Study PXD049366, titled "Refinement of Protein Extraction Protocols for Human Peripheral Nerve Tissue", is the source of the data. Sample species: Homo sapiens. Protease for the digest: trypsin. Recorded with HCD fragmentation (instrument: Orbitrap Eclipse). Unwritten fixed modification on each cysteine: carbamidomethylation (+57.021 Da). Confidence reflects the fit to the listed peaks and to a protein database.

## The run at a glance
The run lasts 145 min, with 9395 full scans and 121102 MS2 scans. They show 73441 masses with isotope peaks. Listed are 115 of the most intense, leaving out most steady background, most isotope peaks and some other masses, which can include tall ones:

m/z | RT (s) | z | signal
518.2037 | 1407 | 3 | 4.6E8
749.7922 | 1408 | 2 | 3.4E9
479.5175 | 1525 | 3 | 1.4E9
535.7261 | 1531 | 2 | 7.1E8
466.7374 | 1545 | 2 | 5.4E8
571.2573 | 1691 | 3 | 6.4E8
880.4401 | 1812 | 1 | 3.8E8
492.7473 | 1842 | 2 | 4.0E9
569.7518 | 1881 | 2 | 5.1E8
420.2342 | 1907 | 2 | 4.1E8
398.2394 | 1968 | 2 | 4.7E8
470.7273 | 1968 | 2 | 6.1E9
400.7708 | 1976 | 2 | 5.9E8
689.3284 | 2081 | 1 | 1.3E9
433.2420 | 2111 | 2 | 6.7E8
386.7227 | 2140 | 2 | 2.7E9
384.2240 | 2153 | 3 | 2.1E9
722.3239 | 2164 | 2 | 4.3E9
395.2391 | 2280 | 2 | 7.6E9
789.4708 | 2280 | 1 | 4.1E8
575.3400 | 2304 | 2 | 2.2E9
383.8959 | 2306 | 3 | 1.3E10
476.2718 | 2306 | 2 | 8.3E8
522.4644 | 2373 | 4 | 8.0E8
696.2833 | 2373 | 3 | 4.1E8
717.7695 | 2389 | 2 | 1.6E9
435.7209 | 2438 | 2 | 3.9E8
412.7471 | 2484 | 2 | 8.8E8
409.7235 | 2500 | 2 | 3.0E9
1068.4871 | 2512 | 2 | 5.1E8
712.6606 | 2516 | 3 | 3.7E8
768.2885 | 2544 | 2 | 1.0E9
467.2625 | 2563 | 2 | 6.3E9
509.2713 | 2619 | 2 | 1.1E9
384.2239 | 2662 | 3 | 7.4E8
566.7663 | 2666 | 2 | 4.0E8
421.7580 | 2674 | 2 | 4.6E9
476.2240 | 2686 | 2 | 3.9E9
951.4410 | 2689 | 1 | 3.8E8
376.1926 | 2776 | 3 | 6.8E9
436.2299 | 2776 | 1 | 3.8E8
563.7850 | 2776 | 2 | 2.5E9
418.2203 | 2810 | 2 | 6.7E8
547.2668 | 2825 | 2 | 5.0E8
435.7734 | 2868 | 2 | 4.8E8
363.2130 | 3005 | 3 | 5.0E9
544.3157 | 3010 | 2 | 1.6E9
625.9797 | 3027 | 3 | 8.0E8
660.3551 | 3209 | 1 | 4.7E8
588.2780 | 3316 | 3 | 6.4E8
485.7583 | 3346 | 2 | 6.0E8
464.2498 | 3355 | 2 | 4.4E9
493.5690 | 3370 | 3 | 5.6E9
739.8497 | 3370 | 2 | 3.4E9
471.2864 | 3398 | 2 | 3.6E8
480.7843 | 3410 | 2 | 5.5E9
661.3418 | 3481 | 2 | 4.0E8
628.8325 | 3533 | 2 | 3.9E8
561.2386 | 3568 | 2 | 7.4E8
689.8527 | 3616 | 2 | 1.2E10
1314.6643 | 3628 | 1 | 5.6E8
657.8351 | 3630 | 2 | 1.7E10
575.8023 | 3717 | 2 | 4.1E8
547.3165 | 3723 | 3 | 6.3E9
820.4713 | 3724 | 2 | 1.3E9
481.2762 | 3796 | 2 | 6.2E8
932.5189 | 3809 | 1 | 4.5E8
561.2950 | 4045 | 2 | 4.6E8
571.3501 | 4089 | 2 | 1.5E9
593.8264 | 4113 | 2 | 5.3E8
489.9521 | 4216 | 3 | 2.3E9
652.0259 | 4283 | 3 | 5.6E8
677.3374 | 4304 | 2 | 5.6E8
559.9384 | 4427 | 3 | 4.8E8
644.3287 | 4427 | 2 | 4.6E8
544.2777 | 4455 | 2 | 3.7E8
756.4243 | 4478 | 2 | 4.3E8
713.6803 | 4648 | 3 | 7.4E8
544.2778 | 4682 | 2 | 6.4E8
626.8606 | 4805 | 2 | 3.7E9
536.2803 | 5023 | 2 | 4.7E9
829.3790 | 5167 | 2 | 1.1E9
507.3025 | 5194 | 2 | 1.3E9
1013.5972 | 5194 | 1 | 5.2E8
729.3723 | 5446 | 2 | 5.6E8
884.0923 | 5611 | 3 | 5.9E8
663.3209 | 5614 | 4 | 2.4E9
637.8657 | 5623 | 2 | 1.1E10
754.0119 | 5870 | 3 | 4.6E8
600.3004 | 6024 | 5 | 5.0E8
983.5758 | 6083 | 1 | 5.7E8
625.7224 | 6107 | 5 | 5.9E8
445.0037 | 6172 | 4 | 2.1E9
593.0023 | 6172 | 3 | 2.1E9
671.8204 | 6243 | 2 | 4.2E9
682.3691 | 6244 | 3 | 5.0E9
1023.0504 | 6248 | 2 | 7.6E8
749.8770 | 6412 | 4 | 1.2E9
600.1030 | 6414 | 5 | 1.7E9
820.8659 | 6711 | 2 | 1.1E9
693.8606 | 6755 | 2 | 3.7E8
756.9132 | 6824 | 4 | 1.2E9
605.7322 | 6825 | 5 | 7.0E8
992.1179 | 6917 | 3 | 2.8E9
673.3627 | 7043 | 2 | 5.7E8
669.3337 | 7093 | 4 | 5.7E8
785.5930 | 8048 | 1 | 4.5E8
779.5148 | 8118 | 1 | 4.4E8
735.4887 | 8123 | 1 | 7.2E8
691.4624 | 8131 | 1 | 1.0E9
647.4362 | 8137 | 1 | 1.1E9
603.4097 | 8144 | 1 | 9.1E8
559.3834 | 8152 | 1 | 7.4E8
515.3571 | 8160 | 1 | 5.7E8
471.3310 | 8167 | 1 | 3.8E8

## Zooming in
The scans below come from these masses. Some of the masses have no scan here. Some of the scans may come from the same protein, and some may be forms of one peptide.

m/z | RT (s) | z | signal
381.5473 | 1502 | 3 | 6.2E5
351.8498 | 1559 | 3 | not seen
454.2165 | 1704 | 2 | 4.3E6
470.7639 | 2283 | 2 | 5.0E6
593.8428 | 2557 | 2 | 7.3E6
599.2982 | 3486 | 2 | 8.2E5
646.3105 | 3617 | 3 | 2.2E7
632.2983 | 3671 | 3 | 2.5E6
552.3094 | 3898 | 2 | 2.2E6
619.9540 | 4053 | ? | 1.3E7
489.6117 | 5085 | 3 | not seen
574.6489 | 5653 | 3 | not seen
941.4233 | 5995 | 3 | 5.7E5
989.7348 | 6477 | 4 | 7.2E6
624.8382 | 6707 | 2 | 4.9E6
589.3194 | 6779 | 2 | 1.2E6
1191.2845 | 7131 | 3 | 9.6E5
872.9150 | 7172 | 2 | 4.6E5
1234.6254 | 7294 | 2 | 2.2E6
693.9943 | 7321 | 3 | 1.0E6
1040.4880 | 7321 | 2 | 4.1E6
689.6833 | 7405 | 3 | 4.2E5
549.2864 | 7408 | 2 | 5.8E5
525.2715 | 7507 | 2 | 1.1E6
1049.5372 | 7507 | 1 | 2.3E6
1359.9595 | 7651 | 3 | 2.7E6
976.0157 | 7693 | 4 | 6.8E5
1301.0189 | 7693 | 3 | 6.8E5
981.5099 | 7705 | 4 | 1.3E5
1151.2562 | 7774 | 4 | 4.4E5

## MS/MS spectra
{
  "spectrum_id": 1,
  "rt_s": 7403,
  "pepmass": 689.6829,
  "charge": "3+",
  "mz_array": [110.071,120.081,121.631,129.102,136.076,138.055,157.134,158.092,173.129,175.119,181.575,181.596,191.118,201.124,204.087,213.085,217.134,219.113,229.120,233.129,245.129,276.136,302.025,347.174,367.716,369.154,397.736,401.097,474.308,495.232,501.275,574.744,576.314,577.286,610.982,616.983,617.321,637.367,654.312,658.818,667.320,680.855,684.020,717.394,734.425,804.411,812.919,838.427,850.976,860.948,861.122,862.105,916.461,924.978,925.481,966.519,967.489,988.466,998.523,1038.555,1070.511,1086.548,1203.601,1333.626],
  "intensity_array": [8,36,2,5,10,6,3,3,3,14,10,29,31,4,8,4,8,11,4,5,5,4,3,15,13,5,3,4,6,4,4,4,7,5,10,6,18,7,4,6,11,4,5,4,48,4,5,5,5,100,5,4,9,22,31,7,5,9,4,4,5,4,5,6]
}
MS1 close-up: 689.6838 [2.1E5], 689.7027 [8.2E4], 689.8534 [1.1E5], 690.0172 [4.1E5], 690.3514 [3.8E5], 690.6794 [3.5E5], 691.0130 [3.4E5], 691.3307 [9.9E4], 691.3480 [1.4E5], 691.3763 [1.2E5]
Rank 1: AFQPFFVELTMPYSVIR with a sodium ion in place of a proton (+21.982 Da) (unlocalised) (prob. 0.90)
Explained peaks: y1 175.119, y4 474.308, y5 637.367, y6 734.425, y6²⁺ 367.716, y8 966.519, y14²⁺ 860.948, y15²⁺ 924.978, y16²⁺ 998.523, b2 219.113, b3 347.174, b8 988.466, b11 1333.626, y1-NH3 158.092, y6-NH3 717.394, y15-NH3²⁺ 916.461, a2 191.118, parent-NH3³⁺ 684.020, int(PF-CO) 217.134, int(PF) 245.129, int(FQ) 276.136, imm(F) 120.081, imm(Y) 136.076, y15²⁺ iso1 925.481

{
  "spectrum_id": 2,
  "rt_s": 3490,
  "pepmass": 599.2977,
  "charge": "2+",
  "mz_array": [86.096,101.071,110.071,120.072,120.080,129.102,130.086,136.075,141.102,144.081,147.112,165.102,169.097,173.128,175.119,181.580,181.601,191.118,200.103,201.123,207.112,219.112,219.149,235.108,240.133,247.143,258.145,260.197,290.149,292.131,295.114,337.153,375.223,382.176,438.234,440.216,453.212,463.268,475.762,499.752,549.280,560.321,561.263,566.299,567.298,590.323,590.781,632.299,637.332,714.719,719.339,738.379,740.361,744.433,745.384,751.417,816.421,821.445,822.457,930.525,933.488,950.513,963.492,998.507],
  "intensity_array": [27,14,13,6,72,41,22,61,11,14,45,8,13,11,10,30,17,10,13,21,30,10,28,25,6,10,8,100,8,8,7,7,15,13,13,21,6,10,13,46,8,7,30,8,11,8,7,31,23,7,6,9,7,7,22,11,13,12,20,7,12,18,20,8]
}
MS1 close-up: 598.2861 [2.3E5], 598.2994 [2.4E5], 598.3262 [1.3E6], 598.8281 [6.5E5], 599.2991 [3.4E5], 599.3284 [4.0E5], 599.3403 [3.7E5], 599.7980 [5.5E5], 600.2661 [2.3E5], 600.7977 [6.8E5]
Rank 1: YAFALAGNQDK (prob. 0.99)
Explained peaks: y1 147.112, y5 561.263, y6 632.299, y7 745.384, y8 816.421, y9 963.492, b2 235.108, b3 382.176, b4 453.212, b5 566.299, b6 637.332, y1-H2O 129.102, y1-NH3 130.086, a2 207.112, parent-NH3²⁺ 590.781, int(AFA) 290.149, imm(L/I) 86.096, imm(Q) 101.071, imm(F) 120.080, imm(Y) 136.075

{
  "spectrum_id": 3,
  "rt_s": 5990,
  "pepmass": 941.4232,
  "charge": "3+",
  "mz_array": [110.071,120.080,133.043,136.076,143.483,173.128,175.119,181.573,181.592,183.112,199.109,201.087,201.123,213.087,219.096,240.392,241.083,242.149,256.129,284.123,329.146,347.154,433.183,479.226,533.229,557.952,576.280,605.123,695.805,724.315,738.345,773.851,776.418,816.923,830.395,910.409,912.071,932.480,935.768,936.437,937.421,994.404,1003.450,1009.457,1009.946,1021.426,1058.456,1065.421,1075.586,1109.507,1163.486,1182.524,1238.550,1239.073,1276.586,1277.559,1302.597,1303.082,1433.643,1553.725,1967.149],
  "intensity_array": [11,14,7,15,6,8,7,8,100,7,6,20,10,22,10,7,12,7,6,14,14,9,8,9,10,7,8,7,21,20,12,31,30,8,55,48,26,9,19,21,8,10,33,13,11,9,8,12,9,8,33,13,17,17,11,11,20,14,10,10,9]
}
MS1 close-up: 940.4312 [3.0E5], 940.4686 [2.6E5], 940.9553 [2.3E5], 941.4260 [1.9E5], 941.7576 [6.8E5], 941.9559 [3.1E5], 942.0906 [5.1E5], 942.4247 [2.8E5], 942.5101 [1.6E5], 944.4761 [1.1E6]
Rank 1: APDAGGCLHADPDLGVLCPTGCQLQEA (prob. 0.90)
Explained peaks: y2 219.096, y3 347.154, y9 1003.450, y10 1163.486, y11 1276.586, b3 284.123, b11 1065.421, b11²⁺ 533.229, b14²⁺ 695.805, b15²⁺ 724.315, b16²⁺ 773.851, b17²⁺ 830.395, b18²⁺ 910.409, b20²⁺ 1009.457, b24²⁺ 1238.550, b25²⁺ 1302.597, y2-H2O 201.087, y3-H2O 329.146, a3 256.129, int(PT) 199.109, int(PD) 213.087, int(QL) 242.149, imm(H) 110.071, imm(C(cam)) 133.043

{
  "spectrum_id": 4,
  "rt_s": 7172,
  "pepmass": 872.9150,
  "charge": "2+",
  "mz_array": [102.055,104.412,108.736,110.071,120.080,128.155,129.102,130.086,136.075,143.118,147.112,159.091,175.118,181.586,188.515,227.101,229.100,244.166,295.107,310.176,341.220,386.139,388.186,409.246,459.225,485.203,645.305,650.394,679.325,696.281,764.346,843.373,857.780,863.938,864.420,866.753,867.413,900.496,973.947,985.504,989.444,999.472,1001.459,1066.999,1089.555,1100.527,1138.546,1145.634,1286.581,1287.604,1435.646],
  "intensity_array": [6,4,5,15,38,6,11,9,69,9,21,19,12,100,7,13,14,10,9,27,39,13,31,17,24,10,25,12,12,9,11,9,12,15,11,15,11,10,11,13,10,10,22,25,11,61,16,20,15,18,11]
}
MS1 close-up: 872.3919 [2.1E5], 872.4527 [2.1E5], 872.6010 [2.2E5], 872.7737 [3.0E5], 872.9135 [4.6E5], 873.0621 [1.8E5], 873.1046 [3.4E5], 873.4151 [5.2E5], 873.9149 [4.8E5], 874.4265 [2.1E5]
Rank 1: [-17.0265]-QLYAWDDGYQIVYK (prob. 0.99)
Explained peaks: y1 147.112, y2 310.176, y3 409.246, y5 650.394, y8 985.504, y9 1100.527, y10 1286.581, y11²⁺ 679.325, b3 388.186, b4 459.225, b5 645.305, b12 1435.646, y1-H2O 129.102, y1-NH3 130.086, int(QIV) 341.220, imm(Y) 136.075, imm(W) 159.091

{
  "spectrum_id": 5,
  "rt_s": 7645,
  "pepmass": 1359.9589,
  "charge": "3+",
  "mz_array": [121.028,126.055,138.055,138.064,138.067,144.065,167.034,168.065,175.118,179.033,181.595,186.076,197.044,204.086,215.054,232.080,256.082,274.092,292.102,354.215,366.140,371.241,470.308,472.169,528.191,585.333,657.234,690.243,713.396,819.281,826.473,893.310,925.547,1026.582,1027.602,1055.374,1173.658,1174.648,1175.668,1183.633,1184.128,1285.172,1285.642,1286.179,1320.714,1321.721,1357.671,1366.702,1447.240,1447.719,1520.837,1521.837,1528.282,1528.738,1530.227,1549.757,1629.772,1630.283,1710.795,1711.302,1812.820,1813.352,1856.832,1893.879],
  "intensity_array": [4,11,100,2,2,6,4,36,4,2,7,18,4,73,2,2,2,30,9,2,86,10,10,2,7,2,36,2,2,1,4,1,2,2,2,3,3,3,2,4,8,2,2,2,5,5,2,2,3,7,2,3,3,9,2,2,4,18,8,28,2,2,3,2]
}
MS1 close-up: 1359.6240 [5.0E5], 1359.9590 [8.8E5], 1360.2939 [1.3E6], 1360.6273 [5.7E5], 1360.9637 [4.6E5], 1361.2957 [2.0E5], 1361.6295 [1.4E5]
Rank 1: VSN[+1913.6770]QTLSLFFTVLQDVPVR selected as M+1 (prob. 0.90)
Explained peaks: y1 175.118, y3 371.241, y4 470.308, y5 585.333, y6 713.396, y7 826.473, y8 925.547, y9 1026.582, y10 1173.658, y11 1320.714, y13 1520.837, y3-NH3 354.215, ox HexNAc fragment 138.055, ox HexNAc fragment 144.065, ox HexNAc-2H2O 168.065, ox HexNAc-H2O 186.076, ox HexNAc 204.086, ox NeuAc-H2O 274.092, ox NeuAc 292.102, ox HexHexNAc 366.140, ox Hex2HexNAc 528.191, ox HexHexNAcNeuAc 657.234, Y1²⁺ 1183.633, Y2²⁺ 1285.172, Y4²⁺ 1447.240, Y1²⁺ iso1 1184.128, y11 iso1 1321.721, y13 iso1 1521.837

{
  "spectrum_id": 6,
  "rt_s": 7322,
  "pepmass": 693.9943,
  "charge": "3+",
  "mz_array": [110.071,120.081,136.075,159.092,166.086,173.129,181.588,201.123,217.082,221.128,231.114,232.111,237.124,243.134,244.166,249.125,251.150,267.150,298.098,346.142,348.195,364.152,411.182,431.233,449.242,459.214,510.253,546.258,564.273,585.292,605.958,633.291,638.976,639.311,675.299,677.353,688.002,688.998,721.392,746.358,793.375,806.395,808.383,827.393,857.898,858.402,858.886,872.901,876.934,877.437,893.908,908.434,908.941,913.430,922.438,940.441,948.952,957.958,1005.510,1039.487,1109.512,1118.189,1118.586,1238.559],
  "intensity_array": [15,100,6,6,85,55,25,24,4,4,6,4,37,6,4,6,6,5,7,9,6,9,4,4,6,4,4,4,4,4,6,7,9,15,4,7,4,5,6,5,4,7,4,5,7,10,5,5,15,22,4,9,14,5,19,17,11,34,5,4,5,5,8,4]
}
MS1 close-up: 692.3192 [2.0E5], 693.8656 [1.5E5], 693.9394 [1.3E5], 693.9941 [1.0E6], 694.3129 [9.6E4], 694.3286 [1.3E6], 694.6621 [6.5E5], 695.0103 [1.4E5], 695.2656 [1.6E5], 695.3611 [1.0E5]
Rank 1: SLFTDLEAENDVLHCVAF (prob. 0.99)
Explained peaks: y1 166.086, y2 237.124, y5 633.291, y6 746.358, y16²⁺ 940.441, b2 201.123, b3 348.195, b4 449.242, b5 564.273, b6 677.353, b7 806.395, b8 877.437, b15²⁺ 872.901, b16²⁺ 922.438, b17²⁺ 957.958, y15-H2O²⁺ 857.898, y15-NH3²⁺ 858.402, b4-H2O 431.233, b5-H2O 546.258, b16-H2O²⁺ 913.430, b17-H2O²⁺ 948.952, a2 173.129, parent-H2O³⁺ 688.002, int(TD) 217.082, int(FT-CO) 221.128, int(FT-H2O) 231.114, int(LE) 243.134, int(FT) 249.125, int(LH) 251.150, int(HC) 298.098, int(FTD-H2O) 346.142, int(FTD) 364.152, int(LHC) 411.182, int(TDLE) 459.214, int(VLHC) 510.253, imm(H) 110.071, imm(F) 120.081

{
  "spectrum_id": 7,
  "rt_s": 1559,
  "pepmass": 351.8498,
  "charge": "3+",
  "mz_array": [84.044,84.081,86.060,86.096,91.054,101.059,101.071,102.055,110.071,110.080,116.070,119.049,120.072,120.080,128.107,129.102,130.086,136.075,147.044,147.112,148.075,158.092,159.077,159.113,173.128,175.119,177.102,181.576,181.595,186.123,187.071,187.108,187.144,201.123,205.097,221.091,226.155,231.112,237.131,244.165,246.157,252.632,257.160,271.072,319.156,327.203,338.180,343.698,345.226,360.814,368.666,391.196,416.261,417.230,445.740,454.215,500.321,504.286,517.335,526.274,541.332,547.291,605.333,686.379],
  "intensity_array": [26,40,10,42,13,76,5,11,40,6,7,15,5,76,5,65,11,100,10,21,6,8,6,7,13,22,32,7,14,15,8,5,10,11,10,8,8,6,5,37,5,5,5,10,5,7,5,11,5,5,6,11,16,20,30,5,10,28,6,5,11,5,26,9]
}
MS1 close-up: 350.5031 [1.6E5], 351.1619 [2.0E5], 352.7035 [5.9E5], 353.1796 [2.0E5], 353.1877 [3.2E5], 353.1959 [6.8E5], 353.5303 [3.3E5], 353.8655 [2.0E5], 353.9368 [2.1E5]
Rank 1: YGFGEAGKPK (prob. 0.99)
Explained peaks: y1 147.112, y2 244.165, y5 500.321, y7 686.379, y7²⁺ 343.698, y8²⁺ 417.230, y9²⁺ 445.740, b2 221.091, b9²⁺ 454.215, y1-H2O 129.102, y1-NH3 130.086, y2-H2O 226.155, int(AGK) 257.160, imm(E-H2O) 84.044, imm(K-NH3) 84.081, imm(E) 102.055, imm(F) 120.080, imm(Y) 136.075

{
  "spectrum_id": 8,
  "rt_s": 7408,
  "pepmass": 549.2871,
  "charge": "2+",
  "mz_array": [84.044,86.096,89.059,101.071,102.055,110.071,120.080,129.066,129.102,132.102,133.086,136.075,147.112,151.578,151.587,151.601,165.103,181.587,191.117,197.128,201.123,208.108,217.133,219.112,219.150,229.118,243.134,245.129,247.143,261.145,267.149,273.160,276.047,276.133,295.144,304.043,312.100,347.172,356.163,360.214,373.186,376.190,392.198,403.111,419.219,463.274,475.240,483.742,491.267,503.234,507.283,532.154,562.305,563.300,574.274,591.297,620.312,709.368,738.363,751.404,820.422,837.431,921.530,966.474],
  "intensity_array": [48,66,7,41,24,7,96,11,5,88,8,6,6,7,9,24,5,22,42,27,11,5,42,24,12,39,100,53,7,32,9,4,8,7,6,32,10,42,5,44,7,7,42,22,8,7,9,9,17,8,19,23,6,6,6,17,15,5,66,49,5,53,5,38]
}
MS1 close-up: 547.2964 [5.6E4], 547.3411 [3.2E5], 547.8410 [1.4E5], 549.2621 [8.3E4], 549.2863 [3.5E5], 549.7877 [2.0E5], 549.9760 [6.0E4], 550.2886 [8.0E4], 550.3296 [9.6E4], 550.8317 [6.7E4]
Rank 1: AFQPFFVEL (prob. 0.99)
Explained peaks: y1 132.102, y2 261.145, y3 360.214, y4 507.283, y6 751.404, b2 219.112, b3 347.172, b5 591.297, b6 738.363, b7 837.431, b8 966.474, y2-H2O 243.134, a2 191.117, a5 563.300, int(VE-CO) 201.123, int(PF-CO) 217.133, int(FV-CO) 219.150, int(VE) 229.118, int(PF) 245.129, int(FV) 247.143, int(FF-CO) 267.149, int(FQ) 276.133, int(FF) 295.144, int(FQP) 373.186, int(FVE) 376.190, int(PFF) 392.198, int(PFFV) 491.267, int(PFFVE) 620.312, imm(E-H2O) 84.044, imm(L/I) 86.096, imm(Q) 101.071, imm(E) 102.055, imm(F) 120.080

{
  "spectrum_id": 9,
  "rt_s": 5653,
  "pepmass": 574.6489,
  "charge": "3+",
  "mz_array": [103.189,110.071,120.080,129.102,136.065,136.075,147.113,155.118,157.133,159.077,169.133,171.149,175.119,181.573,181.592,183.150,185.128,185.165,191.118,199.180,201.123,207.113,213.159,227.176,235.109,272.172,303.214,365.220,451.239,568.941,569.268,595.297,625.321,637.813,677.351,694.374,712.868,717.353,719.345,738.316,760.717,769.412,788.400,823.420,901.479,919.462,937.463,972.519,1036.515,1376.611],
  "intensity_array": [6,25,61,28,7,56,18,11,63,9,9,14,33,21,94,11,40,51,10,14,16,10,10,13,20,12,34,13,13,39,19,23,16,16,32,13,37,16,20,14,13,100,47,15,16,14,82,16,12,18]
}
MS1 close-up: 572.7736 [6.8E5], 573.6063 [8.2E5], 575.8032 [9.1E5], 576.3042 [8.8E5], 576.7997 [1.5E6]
Rank 1: ALLAYAFALAGNQDKR (prob. 0.99)
Explained peaks: y1 175.119, y2 303.214, y6 717.353, y7 788.400, y8 901.479, y9 972.519, y12²⁺ 677.351, y13²⁺ 712.868, y14²⁺ 769.412, b2 185.128, a2 157.133, int(LL-CO) 199.180, int(AY-CO) 207.113, int(LL) 227.176, int(AY) 235.109, imm(F) 120.080, imm(Y) 136.075

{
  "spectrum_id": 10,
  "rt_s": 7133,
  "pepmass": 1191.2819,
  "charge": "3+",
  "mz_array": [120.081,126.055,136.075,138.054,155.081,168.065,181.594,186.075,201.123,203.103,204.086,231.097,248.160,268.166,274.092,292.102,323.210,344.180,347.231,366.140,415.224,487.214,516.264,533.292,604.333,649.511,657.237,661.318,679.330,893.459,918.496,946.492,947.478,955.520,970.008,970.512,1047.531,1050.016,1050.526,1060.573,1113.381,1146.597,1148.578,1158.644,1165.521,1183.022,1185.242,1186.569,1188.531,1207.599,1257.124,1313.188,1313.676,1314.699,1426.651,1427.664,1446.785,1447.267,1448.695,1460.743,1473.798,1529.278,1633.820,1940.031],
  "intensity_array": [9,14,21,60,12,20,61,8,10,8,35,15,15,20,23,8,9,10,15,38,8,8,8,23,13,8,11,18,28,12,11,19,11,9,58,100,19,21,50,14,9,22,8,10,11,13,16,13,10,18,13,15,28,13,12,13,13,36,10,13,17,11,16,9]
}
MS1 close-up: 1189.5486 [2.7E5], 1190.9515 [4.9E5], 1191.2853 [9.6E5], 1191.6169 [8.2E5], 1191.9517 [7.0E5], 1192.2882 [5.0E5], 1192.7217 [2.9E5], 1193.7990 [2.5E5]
Rank 1: TELATYPGIIVSN[+0.9840]ICPGPVQSNIVENSLAGEVTK (prob. 0.90) / TELATYPGIIVSNICPGPVQ[+0.9840]SNIVENSLAGEVTK (prob. 0.05)
Localization is not certain.
Explained peaks (top candidate): y2 248.160, y3 347.231, y5 533.292, y6 604.333, y9 918.496, y10 1047.531, y11 1146.597, y14 1460.743, y19²⁺ 970.008, y20²⁺ 1050.016, y23²⁺ 1207.599, y24²⁺ 1257.124, y25²⁺ 1313.676, y28²⁺ 1447.267, b2 231.097, b3 344.180, b4 415.224, b5 516.264, b6 679.330, b9 946.492, b11 1158.644, b14 1473.798, b15 1633.820, b6-H2O 661.318, a2 203.103, int(PG) 155.081, int(SL) 201.123, int(PGI) 268.166, imm(Y) 136.075, y19²⁺ iso1 970.512, y20²⁺ iso1 1050.526

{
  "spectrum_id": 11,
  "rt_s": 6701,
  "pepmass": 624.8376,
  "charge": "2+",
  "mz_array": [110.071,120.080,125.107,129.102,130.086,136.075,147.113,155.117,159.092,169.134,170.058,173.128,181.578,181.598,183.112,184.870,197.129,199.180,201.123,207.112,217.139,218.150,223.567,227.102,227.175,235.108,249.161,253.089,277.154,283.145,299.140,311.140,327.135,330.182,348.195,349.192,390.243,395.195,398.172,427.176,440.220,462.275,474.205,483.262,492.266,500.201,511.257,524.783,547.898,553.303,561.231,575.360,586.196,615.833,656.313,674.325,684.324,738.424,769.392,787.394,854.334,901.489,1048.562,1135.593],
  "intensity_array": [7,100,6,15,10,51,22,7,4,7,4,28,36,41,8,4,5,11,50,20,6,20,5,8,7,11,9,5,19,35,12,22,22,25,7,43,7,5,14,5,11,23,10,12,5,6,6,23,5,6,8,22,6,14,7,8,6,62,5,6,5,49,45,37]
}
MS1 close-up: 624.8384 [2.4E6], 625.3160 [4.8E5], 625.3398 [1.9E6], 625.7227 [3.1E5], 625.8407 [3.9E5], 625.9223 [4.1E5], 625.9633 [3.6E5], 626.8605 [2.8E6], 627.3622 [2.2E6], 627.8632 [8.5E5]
Rank 1: LSFYYLIMAK (prob. 0.99)
Explained peaks: y1 147.113, y2 218.150, y3 349.192, y4 462.275, y5 575.360, y6 738.424, y7 901.489, y8 1048.562, y8²⁺ 524.783, y9 1135.593, b2 201.123, b3 348.195, b4 511.257, b5 674.325, b6 787.394, y1-H2O 129.102, y1-NH3 130.086, b2-H2O 183.112, b3-H2O 330.182, b5-H2O 656.313, b6-H2O 769.392, a2 173.128, a4 483.262, parent-H2O²⁺ 615.833, int(LI-CO) 199.180, int(SF-CO) 207.112, int(LI) 227.175, int(SF) 235.108, int(YL-CO) 249.161, int(YL) 277.154, int(FY-CO) 283.145, int(YY-CO) 299.140, int(FY) 311.140, int(YY) 327.135, int(YLI) 390.243, int(SFY) 398.172, int(YYL) 440.220, int(FYY) 474.205, int(YYLI) 553.303, imm(F) 120.080, imm(Y) 136.075

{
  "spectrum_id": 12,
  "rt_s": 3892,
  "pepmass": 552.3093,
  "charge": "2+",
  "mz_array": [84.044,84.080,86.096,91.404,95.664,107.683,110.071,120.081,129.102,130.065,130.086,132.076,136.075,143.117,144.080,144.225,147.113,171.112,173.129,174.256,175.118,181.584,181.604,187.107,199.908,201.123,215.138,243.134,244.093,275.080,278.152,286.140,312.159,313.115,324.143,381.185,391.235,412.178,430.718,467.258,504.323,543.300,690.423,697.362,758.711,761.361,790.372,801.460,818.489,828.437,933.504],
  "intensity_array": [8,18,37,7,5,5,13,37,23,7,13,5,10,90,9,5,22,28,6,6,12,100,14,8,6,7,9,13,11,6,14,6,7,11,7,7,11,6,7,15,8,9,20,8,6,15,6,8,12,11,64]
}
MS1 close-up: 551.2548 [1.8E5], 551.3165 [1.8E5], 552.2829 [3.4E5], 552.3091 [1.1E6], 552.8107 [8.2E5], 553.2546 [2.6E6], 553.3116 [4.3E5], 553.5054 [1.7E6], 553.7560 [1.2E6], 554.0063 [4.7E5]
Rank 1: AVDQSVLLMK (prob. 0.99)
Explained peaks: y1 147.113, y2 278.152, y3 391.235, y4 504.323, y6 690.423, y7 818.489, y8 933.504, y8²⁺ 467.258, b2 171.112, b3 286.140, y1-H2O 129.102, y1-NH3 130.086, y7-NH3 801.460, a2 143.117, parent-H2O²⁺ 543.300, int(SV) 187.107, int(DQ) 244.093, imm(Q-NH3) 84.044, imm(K-NH3) 84.080, imm(L/I) 86.096

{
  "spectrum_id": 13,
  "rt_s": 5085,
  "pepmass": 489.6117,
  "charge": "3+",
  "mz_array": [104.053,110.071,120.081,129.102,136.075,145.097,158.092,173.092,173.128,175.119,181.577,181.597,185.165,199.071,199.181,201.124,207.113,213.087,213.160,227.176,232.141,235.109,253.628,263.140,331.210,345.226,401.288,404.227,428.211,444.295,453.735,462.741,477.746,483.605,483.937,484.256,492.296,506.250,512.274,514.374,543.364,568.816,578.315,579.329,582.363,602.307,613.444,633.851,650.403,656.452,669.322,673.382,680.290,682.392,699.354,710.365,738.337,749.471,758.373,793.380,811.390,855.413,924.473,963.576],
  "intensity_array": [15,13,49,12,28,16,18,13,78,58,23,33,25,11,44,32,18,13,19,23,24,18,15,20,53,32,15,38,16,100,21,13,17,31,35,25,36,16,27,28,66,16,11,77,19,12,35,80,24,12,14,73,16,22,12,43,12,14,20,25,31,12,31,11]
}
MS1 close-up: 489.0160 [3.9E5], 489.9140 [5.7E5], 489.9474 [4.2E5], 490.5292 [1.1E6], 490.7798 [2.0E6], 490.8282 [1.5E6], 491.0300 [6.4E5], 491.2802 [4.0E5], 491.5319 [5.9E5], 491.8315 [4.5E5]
Rank 1: IPPDSEATLVLVGR (prob. 0.90)
Explained peaks: y1 175.119, y2 232.141, y3 331.210, y4 444.295, y5 543.364, y6 656.452, b8 811.390, b9 924.473, y1-NH3 158.092, b8-H2O 793.380, parent-H2O³⁺ 483.605, parent-NH3³⁺ 483.937
Likely also present: QQSLETAMSFVAR (3+, m/z 489.91): y3 345.226, y4 492.296, y5 579.329, y6 710.365, b7 758.373

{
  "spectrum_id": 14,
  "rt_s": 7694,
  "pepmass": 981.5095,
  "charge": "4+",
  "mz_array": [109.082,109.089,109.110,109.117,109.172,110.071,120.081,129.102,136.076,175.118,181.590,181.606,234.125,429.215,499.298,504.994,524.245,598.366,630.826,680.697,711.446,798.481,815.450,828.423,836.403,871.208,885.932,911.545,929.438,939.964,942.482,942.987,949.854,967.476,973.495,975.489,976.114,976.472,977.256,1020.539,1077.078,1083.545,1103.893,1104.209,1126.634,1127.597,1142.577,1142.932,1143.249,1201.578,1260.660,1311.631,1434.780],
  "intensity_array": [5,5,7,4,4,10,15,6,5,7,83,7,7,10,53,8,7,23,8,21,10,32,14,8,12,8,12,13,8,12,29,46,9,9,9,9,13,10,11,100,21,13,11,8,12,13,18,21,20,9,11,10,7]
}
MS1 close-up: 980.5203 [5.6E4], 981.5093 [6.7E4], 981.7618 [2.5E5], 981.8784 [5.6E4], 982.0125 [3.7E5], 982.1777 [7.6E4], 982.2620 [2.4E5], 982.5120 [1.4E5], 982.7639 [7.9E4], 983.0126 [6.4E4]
Rank 1: GELLHSLEGFLDCSLVLPPTDAPSEQALLSLVPVQR and a sodium ion in place of a proton (+21.982 Da), position not fixed by the fragments (prob. 0.40)
Explained peaks: y1 175.118, y4 499.298, y5 598.366, y6 711.446, y7 798.481, y15²⁺ 815.450, y19²⁺ 1020.539, y20²⁺ 1077.078, b10 1083.545, b15²⁺ 836.403, b16²⁺ 885.932, b17²⁺ 942.482, parent-NH3⁴⁺ 977.256, imm(H) 110.071, imm(F) 120.081, b17²⁺ iso1 942.987

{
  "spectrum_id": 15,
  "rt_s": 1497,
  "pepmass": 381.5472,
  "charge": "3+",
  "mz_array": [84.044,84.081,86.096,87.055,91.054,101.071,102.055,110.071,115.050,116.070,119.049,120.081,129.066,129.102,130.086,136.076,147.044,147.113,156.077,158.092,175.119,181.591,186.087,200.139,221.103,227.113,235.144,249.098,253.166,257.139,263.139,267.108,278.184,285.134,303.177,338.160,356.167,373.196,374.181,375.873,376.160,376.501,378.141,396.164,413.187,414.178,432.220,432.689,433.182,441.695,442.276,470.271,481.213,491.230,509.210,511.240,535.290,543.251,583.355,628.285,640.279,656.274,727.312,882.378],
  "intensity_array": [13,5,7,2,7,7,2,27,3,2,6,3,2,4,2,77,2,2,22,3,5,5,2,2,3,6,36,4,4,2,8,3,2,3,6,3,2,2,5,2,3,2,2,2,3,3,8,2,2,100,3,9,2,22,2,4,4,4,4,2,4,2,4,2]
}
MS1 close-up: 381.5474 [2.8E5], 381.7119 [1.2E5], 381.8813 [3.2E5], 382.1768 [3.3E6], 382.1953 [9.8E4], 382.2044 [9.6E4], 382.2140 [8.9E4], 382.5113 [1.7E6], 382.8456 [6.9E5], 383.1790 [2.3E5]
Rank 1: LRAELQEGAR (prob. 0.90)
Explained peaks: y1 175.119, y3 303.177, y4 432.220, b4 470.271, b5 583.355, y1-NH3 158.092, y5-NH3 543.251, b2-NH3 253.166, a4 442.276, parent-NH3³⁺ 375.873, imm(E-H2O) 84.044, imm(L/I) 86.096, imm(Q) 101.071, imm(E) 102.055

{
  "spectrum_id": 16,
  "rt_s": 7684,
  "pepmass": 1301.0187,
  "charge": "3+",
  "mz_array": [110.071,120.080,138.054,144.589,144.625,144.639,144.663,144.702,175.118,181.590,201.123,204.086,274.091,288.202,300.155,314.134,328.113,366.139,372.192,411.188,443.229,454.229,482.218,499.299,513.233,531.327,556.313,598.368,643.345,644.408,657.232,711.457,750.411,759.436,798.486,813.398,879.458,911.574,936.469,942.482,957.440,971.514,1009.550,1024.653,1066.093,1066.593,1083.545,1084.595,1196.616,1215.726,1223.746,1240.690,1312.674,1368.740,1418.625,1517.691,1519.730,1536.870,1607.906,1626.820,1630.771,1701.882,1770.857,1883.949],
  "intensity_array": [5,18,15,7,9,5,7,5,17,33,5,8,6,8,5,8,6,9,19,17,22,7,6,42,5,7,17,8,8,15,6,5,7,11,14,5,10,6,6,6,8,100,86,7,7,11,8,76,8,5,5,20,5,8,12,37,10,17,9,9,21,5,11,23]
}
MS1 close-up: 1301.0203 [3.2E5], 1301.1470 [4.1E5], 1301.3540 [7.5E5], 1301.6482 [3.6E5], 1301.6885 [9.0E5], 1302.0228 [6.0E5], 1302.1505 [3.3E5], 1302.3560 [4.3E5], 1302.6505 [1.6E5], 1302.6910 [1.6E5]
Rank 1: GELLHSLEGFLDCSLVLPPTDAPSEQALLSLVPVQR (prob. 0.99)
Explained peaks: y1 175.118, y4 499.299, y5 598.368, y6 711.457, y7 798.486, y8 911.574, y9 1024.653, y11 1223.746, y14 1536.870, y15 1607.906, y19²⁺ 1009.550, y20²⁺ 1066.093, b3 300.155, b7 750.411, b8 879.458, b9 936.469, b10 1083.545, b11 1196.616, b16 1770.857, b17 1883.949, b17²⁺ 942.482, b32²⁺ 1701.882, int(PTD) 314.134, int(PPTD) 411.188, int(PSEQA) 513.233, imm(H) 110.071, imm(F) 120.080, y20²⁺ iso1 1066.593

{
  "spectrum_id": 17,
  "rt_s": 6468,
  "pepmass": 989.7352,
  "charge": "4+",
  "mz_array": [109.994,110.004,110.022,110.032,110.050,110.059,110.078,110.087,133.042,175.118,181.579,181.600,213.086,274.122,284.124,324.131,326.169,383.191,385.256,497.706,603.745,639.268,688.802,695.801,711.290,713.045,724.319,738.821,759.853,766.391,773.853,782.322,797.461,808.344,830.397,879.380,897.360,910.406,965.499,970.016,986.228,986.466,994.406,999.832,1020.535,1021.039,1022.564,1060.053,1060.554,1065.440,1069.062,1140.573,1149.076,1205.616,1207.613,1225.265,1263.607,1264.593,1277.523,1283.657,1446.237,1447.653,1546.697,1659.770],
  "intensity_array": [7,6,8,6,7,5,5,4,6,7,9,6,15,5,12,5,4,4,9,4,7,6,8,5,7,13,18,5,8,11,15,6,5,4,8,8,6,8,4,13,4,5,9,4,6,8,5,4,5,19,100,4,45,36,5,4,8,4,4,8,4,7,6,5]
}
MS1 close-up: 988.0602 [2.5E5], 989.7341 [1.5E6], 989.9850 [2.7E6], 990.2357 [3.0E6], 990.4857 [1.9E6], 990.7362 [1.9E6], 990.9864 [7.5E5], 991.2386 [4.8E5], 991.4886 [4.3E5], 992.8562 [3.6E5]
Relative to scan 3, this peptide measures about 1133.66 Da heavier. The peaks in common include scan 3's b3, b11, b14²⁺, b15²⁺, b16²⁺, b17²⁺ and b18²⁺.
Rank 1: APDAGGCLHADPDLGVLCPTGCQLQEALLQQERPIR (prob. 0.90)
Explained peaks: y1 175.118, y3 385.256, y13²⁺ 797.461, y16²⁺ 970.016, y17²⁺ 1020.535, y18²⁺ 1069.062, y18³⁺ 713.045, y19²⁺ 1149.076, y19³⁺ 766.391, y20²⁺ 1205.616, y22²⁺ 1283.657, y25²⁺ 1446.237, b3 284.124, b9 879.380, b11 1065.440, b13 1277.523, b13²⁺ 639.268, b14²⁺ 695.801, b15 1447.653, b15²⁺ 724.319, b16 1546.697, b16²⁺ 773.853, b17 1659.770, b17²⁺ 830.397, b18²⁺ 910.406, y8-NH3 1022.564, y18-H2O²⁺ 1060.053, y18-NH3²⁺ 1060.554, y19-NH3²⁺ 1140.573, int(PD) 213.086, int(CL) 274.122, int(HAD) 324.131, int(PDL) 326.169, int(PDLG) 383.191, imm(C(cam)) 133.042, y17²⁺ iso1 1021.039

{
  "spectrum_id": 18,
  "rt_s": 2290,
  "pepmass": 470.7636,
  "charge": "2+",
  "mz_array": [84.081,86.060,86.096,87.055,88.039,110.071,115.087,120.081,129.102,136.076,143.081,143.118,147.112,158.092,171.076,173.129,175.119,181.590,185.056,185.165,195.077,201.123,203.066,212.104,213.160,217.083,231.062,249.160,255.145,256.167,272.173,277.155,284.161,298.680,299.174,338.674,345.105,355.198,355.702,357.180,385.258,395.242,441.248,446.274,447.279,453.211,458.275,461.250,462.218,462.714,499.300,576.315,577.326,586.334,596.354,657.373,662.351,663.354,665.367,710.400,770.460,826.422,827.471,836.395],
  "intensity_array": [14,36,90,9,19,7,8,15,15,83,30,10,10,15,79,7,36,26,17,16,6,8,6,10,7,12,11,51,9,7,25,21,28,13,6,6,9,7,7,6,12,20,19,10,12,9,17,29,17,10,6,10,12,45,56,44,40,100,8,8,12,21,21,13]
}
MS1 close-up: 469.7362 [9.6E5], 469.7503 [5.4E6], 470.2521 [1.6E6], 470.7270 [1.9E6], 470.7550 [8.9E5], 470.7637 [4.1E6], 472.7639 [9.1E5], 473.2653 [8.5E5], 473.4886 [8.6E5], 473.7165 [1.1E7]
Rank 1: ESKPGGLPR (prob. 0.99)
Explained peaks: y1 175.119, y2 272.173, y3 385.258, y5 499.300, y6 596.354, y6²⁺ 298.680, b2 217.083, y1-NH3 158.092, y2-NH3 255.145, int(PGG) 212.104, imm(K-NH3) 84.081, imm(L/I) 86.096

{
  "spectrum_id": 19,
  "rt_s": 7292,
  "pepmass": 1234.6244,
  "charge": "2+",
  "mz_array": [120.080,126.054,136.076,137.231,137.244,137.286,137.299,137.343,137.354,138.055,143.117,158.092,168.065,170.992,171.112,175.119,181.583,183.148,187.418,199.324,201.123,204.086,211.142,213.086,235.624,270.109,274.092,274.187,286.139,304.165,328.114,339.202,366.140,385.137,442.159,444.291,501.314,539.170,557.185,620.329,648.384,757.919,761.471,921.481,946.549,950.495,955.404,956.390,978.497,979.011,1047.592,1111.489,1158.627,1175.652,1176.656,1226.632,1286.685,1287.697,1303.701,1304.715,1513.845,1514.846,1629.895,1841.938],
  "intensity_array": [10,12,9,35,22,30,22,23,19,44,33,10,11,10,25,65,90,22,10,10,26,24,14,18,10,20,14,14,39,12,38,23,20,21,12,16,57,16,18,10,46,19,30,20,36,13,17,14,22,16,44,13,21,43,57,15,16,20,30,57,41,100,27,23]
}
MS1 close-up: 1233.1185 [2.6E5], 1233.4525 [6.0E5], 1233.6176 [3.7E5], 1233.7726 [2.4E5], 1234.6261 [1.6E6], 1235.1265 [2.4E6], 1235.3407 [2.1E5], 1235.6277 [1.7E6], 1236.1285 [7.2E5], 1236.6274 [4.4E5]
Rank 1: GLDLN[+0.9840]GGPDDPLQQTGQLFGGLVR (prob. 0.40) / GLDLNGGPDDPLQ[+0.9840]QTGQLFGGLVR (prob. 0.30)
Localization is not certain.
Explained peaks (top candidate): y1 175.119, y2 274.187, y4 444.291, y5 501.314, y6 648.384, y7 761.471, y9 946.549, y10 1047.592, y11 1175.652, y12 1303.701, y14 1513.845, b2 171.112, b3 286.139, b10 955.404, y1-NH3 158.092, y11-NH3 1158.627, y12-NH3 1286.685, a2 143.117, int(GPD) 270.109, int(PDD) 328.114, int(PLQ) 339.202, int(GPDD) 385.137, imm(F) 120.080, y11 iso1 1176.656, y12-NH3 iso1 1287.697

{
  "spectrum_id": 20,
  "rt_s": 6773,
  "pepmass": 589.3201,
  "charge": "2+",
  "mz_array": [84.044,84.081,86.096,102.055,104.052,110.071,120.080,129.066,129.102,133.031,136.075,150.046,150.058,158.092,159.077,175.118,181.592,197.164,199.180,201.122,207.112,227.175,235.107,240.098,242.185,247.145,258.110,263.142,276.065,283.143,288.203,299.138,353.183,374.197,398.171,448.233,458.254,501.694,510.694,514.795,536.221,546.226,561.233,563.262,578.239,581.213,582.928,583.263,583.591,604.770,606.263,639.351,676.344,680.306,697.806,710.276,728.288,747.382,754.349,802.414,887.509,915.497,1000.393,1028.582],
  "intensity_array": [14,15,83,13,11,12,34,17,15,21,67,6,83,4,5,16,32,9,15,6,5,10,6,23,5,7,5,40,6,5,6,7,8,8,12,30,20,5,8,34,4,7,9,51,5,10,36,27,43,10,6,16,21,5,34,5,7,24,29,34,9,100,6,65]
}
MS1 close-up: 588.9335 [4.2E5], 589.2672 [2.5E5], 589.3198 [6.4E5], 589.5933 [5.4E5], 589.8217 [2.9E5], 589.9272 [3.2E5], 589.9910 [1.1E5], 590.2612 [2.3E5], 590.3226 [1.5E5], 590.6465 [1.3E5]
Rank 1: KLSFYYLIM (prob. 0.98)
Explained peaks: y1 150.058, y2 263.142, b2 242.185, b5 639.351, b6 802.414, b7 915.497, b7²⁺ 458.254, b8 1028.582, b8²⁺ 514.795, int(LI-CO) 199.180, int(LS) 201.122, int(SF-CO) 207.112, int(LI) 227.175, int(SF) 235.107, int(SFY) 398.171, int(SFYY) 561.233, imm(K-NH3) 84.081, imm(L/I) 86.096, imm(M) 104.052, imm(F) 120.080, imm(Y) 136.075

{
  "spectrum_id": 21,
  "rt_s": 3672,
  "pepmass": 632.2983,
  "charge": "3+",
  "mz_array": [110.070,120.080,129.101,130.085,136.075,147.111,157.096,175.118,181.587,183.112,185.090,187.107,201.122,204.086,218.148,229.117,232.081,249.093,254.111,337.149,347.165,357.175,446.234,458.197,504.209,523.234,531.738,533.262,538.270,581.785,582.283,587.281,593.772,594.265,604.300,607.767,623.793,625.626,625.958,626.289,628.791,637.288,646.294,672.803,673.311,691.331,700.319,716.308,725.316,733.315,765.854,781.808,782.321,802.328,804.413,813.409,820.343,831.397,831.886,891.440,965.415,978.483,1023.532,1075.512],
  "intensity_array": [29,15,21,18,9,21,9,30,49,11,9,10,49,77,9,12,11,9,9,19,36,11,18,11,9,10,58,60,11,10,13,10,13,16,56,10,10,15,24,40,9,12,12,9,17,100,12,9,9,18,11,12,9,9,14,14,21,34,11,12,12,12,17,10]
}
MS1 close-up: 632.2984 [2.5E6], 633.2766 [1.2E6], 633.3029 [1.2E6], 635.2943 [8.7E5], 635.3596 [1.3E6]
Rank 1: DIQM[+15.9949]TQSPSSLSASVGDR (prob. 0.99)
Explained peaks: y1 175.118, y3 347.165, y4 446.234, y5 533.262, y6 604.300, y7 691.331, y8 804.413, y9 891.440, y10 978.483, y11²⁺ 538.270, y12²⁺ 581.785, b2 229.117, b3 357.175, b4 504.209, b6 733.315, b7 820.343, y6-NH3 587.281, y7-H2O 673.311, b7-H2O 802.328, a2 201.122, parent-H2O³⁺ 626.289, int(VG-CO) 129.101, int(VG) 157.096, int(SP) 185.090, int(SV) 187.107, y12²⁺ iso1 582.283

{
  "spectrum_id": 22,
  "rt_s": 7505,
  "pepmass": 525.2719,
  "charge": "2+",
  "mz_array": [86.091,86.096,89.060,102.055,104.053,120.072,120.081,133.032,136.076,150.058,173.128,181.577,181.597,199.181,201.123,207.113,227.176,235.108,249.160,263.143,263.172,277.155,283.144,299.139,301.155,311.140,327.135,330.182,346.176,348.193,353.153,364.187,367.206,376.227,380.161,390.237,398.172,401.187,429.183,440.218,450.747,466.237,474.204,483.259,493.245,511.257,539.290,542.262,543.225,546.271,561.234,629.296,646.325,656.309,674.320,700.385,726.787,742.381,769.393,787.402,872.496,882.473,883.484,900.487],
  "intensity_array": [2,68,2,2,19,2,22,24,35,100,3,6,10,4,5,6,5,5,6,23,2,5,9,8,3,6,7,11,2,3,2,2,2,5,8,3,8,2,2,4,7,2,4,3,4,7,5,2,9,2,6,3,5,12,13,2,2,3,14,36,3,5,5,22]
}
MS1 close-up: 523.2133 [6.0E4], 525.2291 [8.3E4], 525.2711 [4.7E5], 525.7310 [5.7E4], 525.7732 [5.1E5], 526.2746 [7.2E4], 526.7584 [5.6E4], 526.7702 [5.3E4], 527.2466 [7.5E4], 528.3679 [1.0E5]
Compared with scan 20, this peptide measures about 128.10 Da lighter. The peaks in common include that scan's y1 and y2. Shifted by that mass: that scan's b5 to 511.257 (b4 here), b6 to 674.320 (b5 here), b7 to 787.402 (b6 here), b8 to 900.487 (b7 here).
Rank 1: LSFYYLIM (prob. 0.99)
Explained peaks: y1 150.058, y2 263.143, y3 376.227, y4 539.290, b2 201.123, b3 348.193, b4 511.257, b5 674.320, b6 787.402, b7 900.487, b3-H2O 330.182, b4-H2O 493.245, b5-H2O 656.309, b6-H2O 769.393, b7-H2O 882.473, a2 173.128, a4 483.259, a5 646.325, a7 872.496, int(LI-CO) 199.181, int(SF-CO) 207.113, int(LI) 227.176, int(SF) 235.108, int(YL-CO) 249.160, int(YL) 277.155, int(FY-CO) 283.144, int(YY-CO) 299.139, int(FY) 311.140, int(YY) 327.135, int(SFY-H2O) 380.161, int(YLI) 390.237, int(SFY) 398.172, int(YYL) 440.218, int(FYY) 474.204, int(SFYY) 561.234, imm(L/I) 86.096, imm(M) 104.053, imm(F) 120.081, imm(Y) 136.076, b7-H2O iso1 883.484

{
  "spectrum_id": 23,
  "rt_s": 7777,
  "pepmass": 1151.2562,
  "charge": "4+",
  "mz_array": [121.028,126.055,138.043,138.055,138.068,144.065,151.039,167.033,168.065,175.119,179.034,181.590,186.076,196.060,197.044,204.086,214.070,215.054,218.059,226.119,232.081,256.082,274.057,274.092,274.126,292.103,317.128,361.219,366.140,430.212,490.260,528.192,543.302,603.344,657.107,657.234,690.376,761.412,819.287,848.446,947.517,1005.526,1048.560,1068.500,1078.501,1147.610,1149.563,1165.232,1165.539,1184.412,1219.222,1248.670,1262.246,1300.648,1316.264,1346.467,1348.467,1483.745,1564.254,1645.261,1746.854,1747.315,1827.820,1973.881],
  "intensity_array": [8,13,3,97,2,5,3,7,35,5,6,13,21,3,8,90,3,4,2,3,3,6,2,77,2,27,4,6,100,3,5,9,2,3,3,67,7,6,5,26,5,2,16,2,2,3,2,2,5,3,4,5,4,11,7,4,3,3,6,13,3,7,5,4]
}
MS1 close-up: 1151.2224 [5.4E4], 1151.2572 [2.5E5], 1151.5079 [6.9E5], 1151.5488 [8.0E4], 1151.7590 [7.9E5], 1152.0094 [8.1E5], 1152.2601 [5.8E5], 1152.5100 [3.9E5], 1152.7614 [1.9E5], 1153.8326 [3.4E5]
Rank 1: GCVLLSYLN[+2204.7724]ETVTVSASLESVR (prob. 0.90)
Explained peaks: y1 175.119, y3 361.219, y4 490.260, y5 603.344, y6 690.376, y7 761.412, y8 848.446, y9 947.517, y10 1048.560, y12 1248.670, b2 218.059, b3 317.128, b4 430.212, b5 543.302, b10 1149.563, ox HexNAc fragment 138.055, ox HexNAc fragment 144.065, ox HexNAc-2H2O 168.065, ox HexNAc-H2O 186.076, ox HexNAc 204.086, ox NeuAc-H2O 274.092, ox NeuAc 292.103, ox HexHexNAc 366.140, ox Hex2HexNAc 528.192, ox HexHexNAcNeuAc 657.234, Y1²⁺ 1300.648, Y4²⁺ 1564.254, Y5²⁺ 1645.261

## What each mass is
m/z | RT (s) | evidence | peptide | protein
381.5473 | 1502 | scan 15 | LRAELQEGAR | APOA1
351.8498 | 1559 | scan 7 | YGFGEAGKPK | FKBP5
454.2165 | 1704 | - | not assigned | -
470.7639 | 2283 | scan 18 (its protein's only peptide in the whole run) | ESKPGGLPR | PLCL2 (rests on one peptide)
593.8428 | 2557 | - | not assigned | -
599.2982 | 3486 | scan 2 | YAFALAGNQDK | A2M
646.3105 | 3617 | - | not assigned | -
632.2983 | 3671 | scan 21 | DIQM[+15.9949]TQSPSSLSASVGDR | IGKV1-17 (or a close relative)
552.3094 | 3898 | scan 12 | AVDQSVLLMK | A2M (or a close relative)
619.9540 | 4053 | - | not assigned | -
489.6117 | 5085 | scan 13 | IPPDSEATLVLVGR | SLC4A1
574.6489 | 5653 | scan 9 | ALLAYAFALAGNQDKR | A2M
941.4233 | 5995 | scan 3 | APDAGGCLHADPDLGVLCPTGCQLQEA | FGB
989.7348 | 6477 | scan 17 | APDAGGCLHADPDLGVLCPTGCQLQEALLQQERPIR | FGB
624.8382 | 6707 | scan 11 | LSFYYLIMAK | A2M
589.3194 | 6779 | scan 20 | KLSFYYLIM | A2M
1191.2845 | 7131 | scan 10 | TELATYPGIIVSN[+0.9840]ICPGPVQSNIVENSLAGEVTK (site uncertain) | DHRS7
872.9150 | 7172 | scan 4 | [-17.0265]-QLYAWDDGYQIVYK | OLFML3
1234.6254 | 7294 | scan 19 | GLDLN[+0.9840]GGPDDPLQQTGQLFGGLVR (only a guess) | SLC4A1, if the peptide is right
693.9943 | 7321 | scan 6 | SLFTDLEAENDVLHCVAF | A2M
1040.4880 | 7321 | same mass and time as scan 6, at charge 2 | SLFTDLEAENDVLHCVAF | A2M
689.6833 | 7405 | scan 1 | AFQPFFVELTMPYSVIR with a sodium ion in place of a proton (+21.982 Da) (unlocalised) | A2M (or a close relative)
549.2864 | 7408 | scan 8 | AFQPFFVEL | A2M (or a close relative)
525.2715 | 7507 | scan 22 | LSFYYLIM | A2M
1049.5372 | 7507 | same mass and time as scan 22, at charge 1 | LSFYYLIM | A2M
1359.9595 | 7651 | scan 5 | VSN[+1913.6770]QTLSLFFTVLQDVPVR selected as M+1 | A2M
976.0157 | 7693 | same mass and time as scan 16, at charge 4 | GELLHSLEGFLDCSLVLPPTDAPSEQALLSLVPVQR | SLC4A1
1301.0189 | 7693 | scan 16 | GELLHSLEGFLDCSLVLPPTDAPSEQALLSLVPVQR | SLC4A1
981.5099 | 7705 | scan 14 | GELLHSLEGFLDCSLVLPPTDAPSEQALLSLVPVQR, carrying a sodium ion in place of a proton (+21.982 Da) at an undetermined site (only a guess) | SLC4A1, if the peptide is right
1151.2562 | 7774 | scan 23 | GCVLLSYLN[+2204.7724]ETVTVSASLESVR | A2M

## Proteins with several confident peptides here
- Scans 1, 2, 5, 6, 8, 9, 11, 12, 20, 22 and 23: 11 peptides of Alpha-2-macroglobulin (A2M, P01023). These scans cover residues 47-68, 72-89, 492-502, 599-608, 788-804, 1148-1163 and 1422-1440 of its 1474 residues. 3 of the peptides could also come from a close relative.
- Scans 3 and 17: 2 peptides of Fibrinogen beta chain (FGB, P02675). These scans cover residues 89-124 of its 491 residues.
- Scans 13 and 16: 2 peptides of Band 3 anion transport protein (SLC4A1, P02730). These scans cover residues 220-233 and 305-340 of its 911 residues. Scans 14 and 19 may belong here too.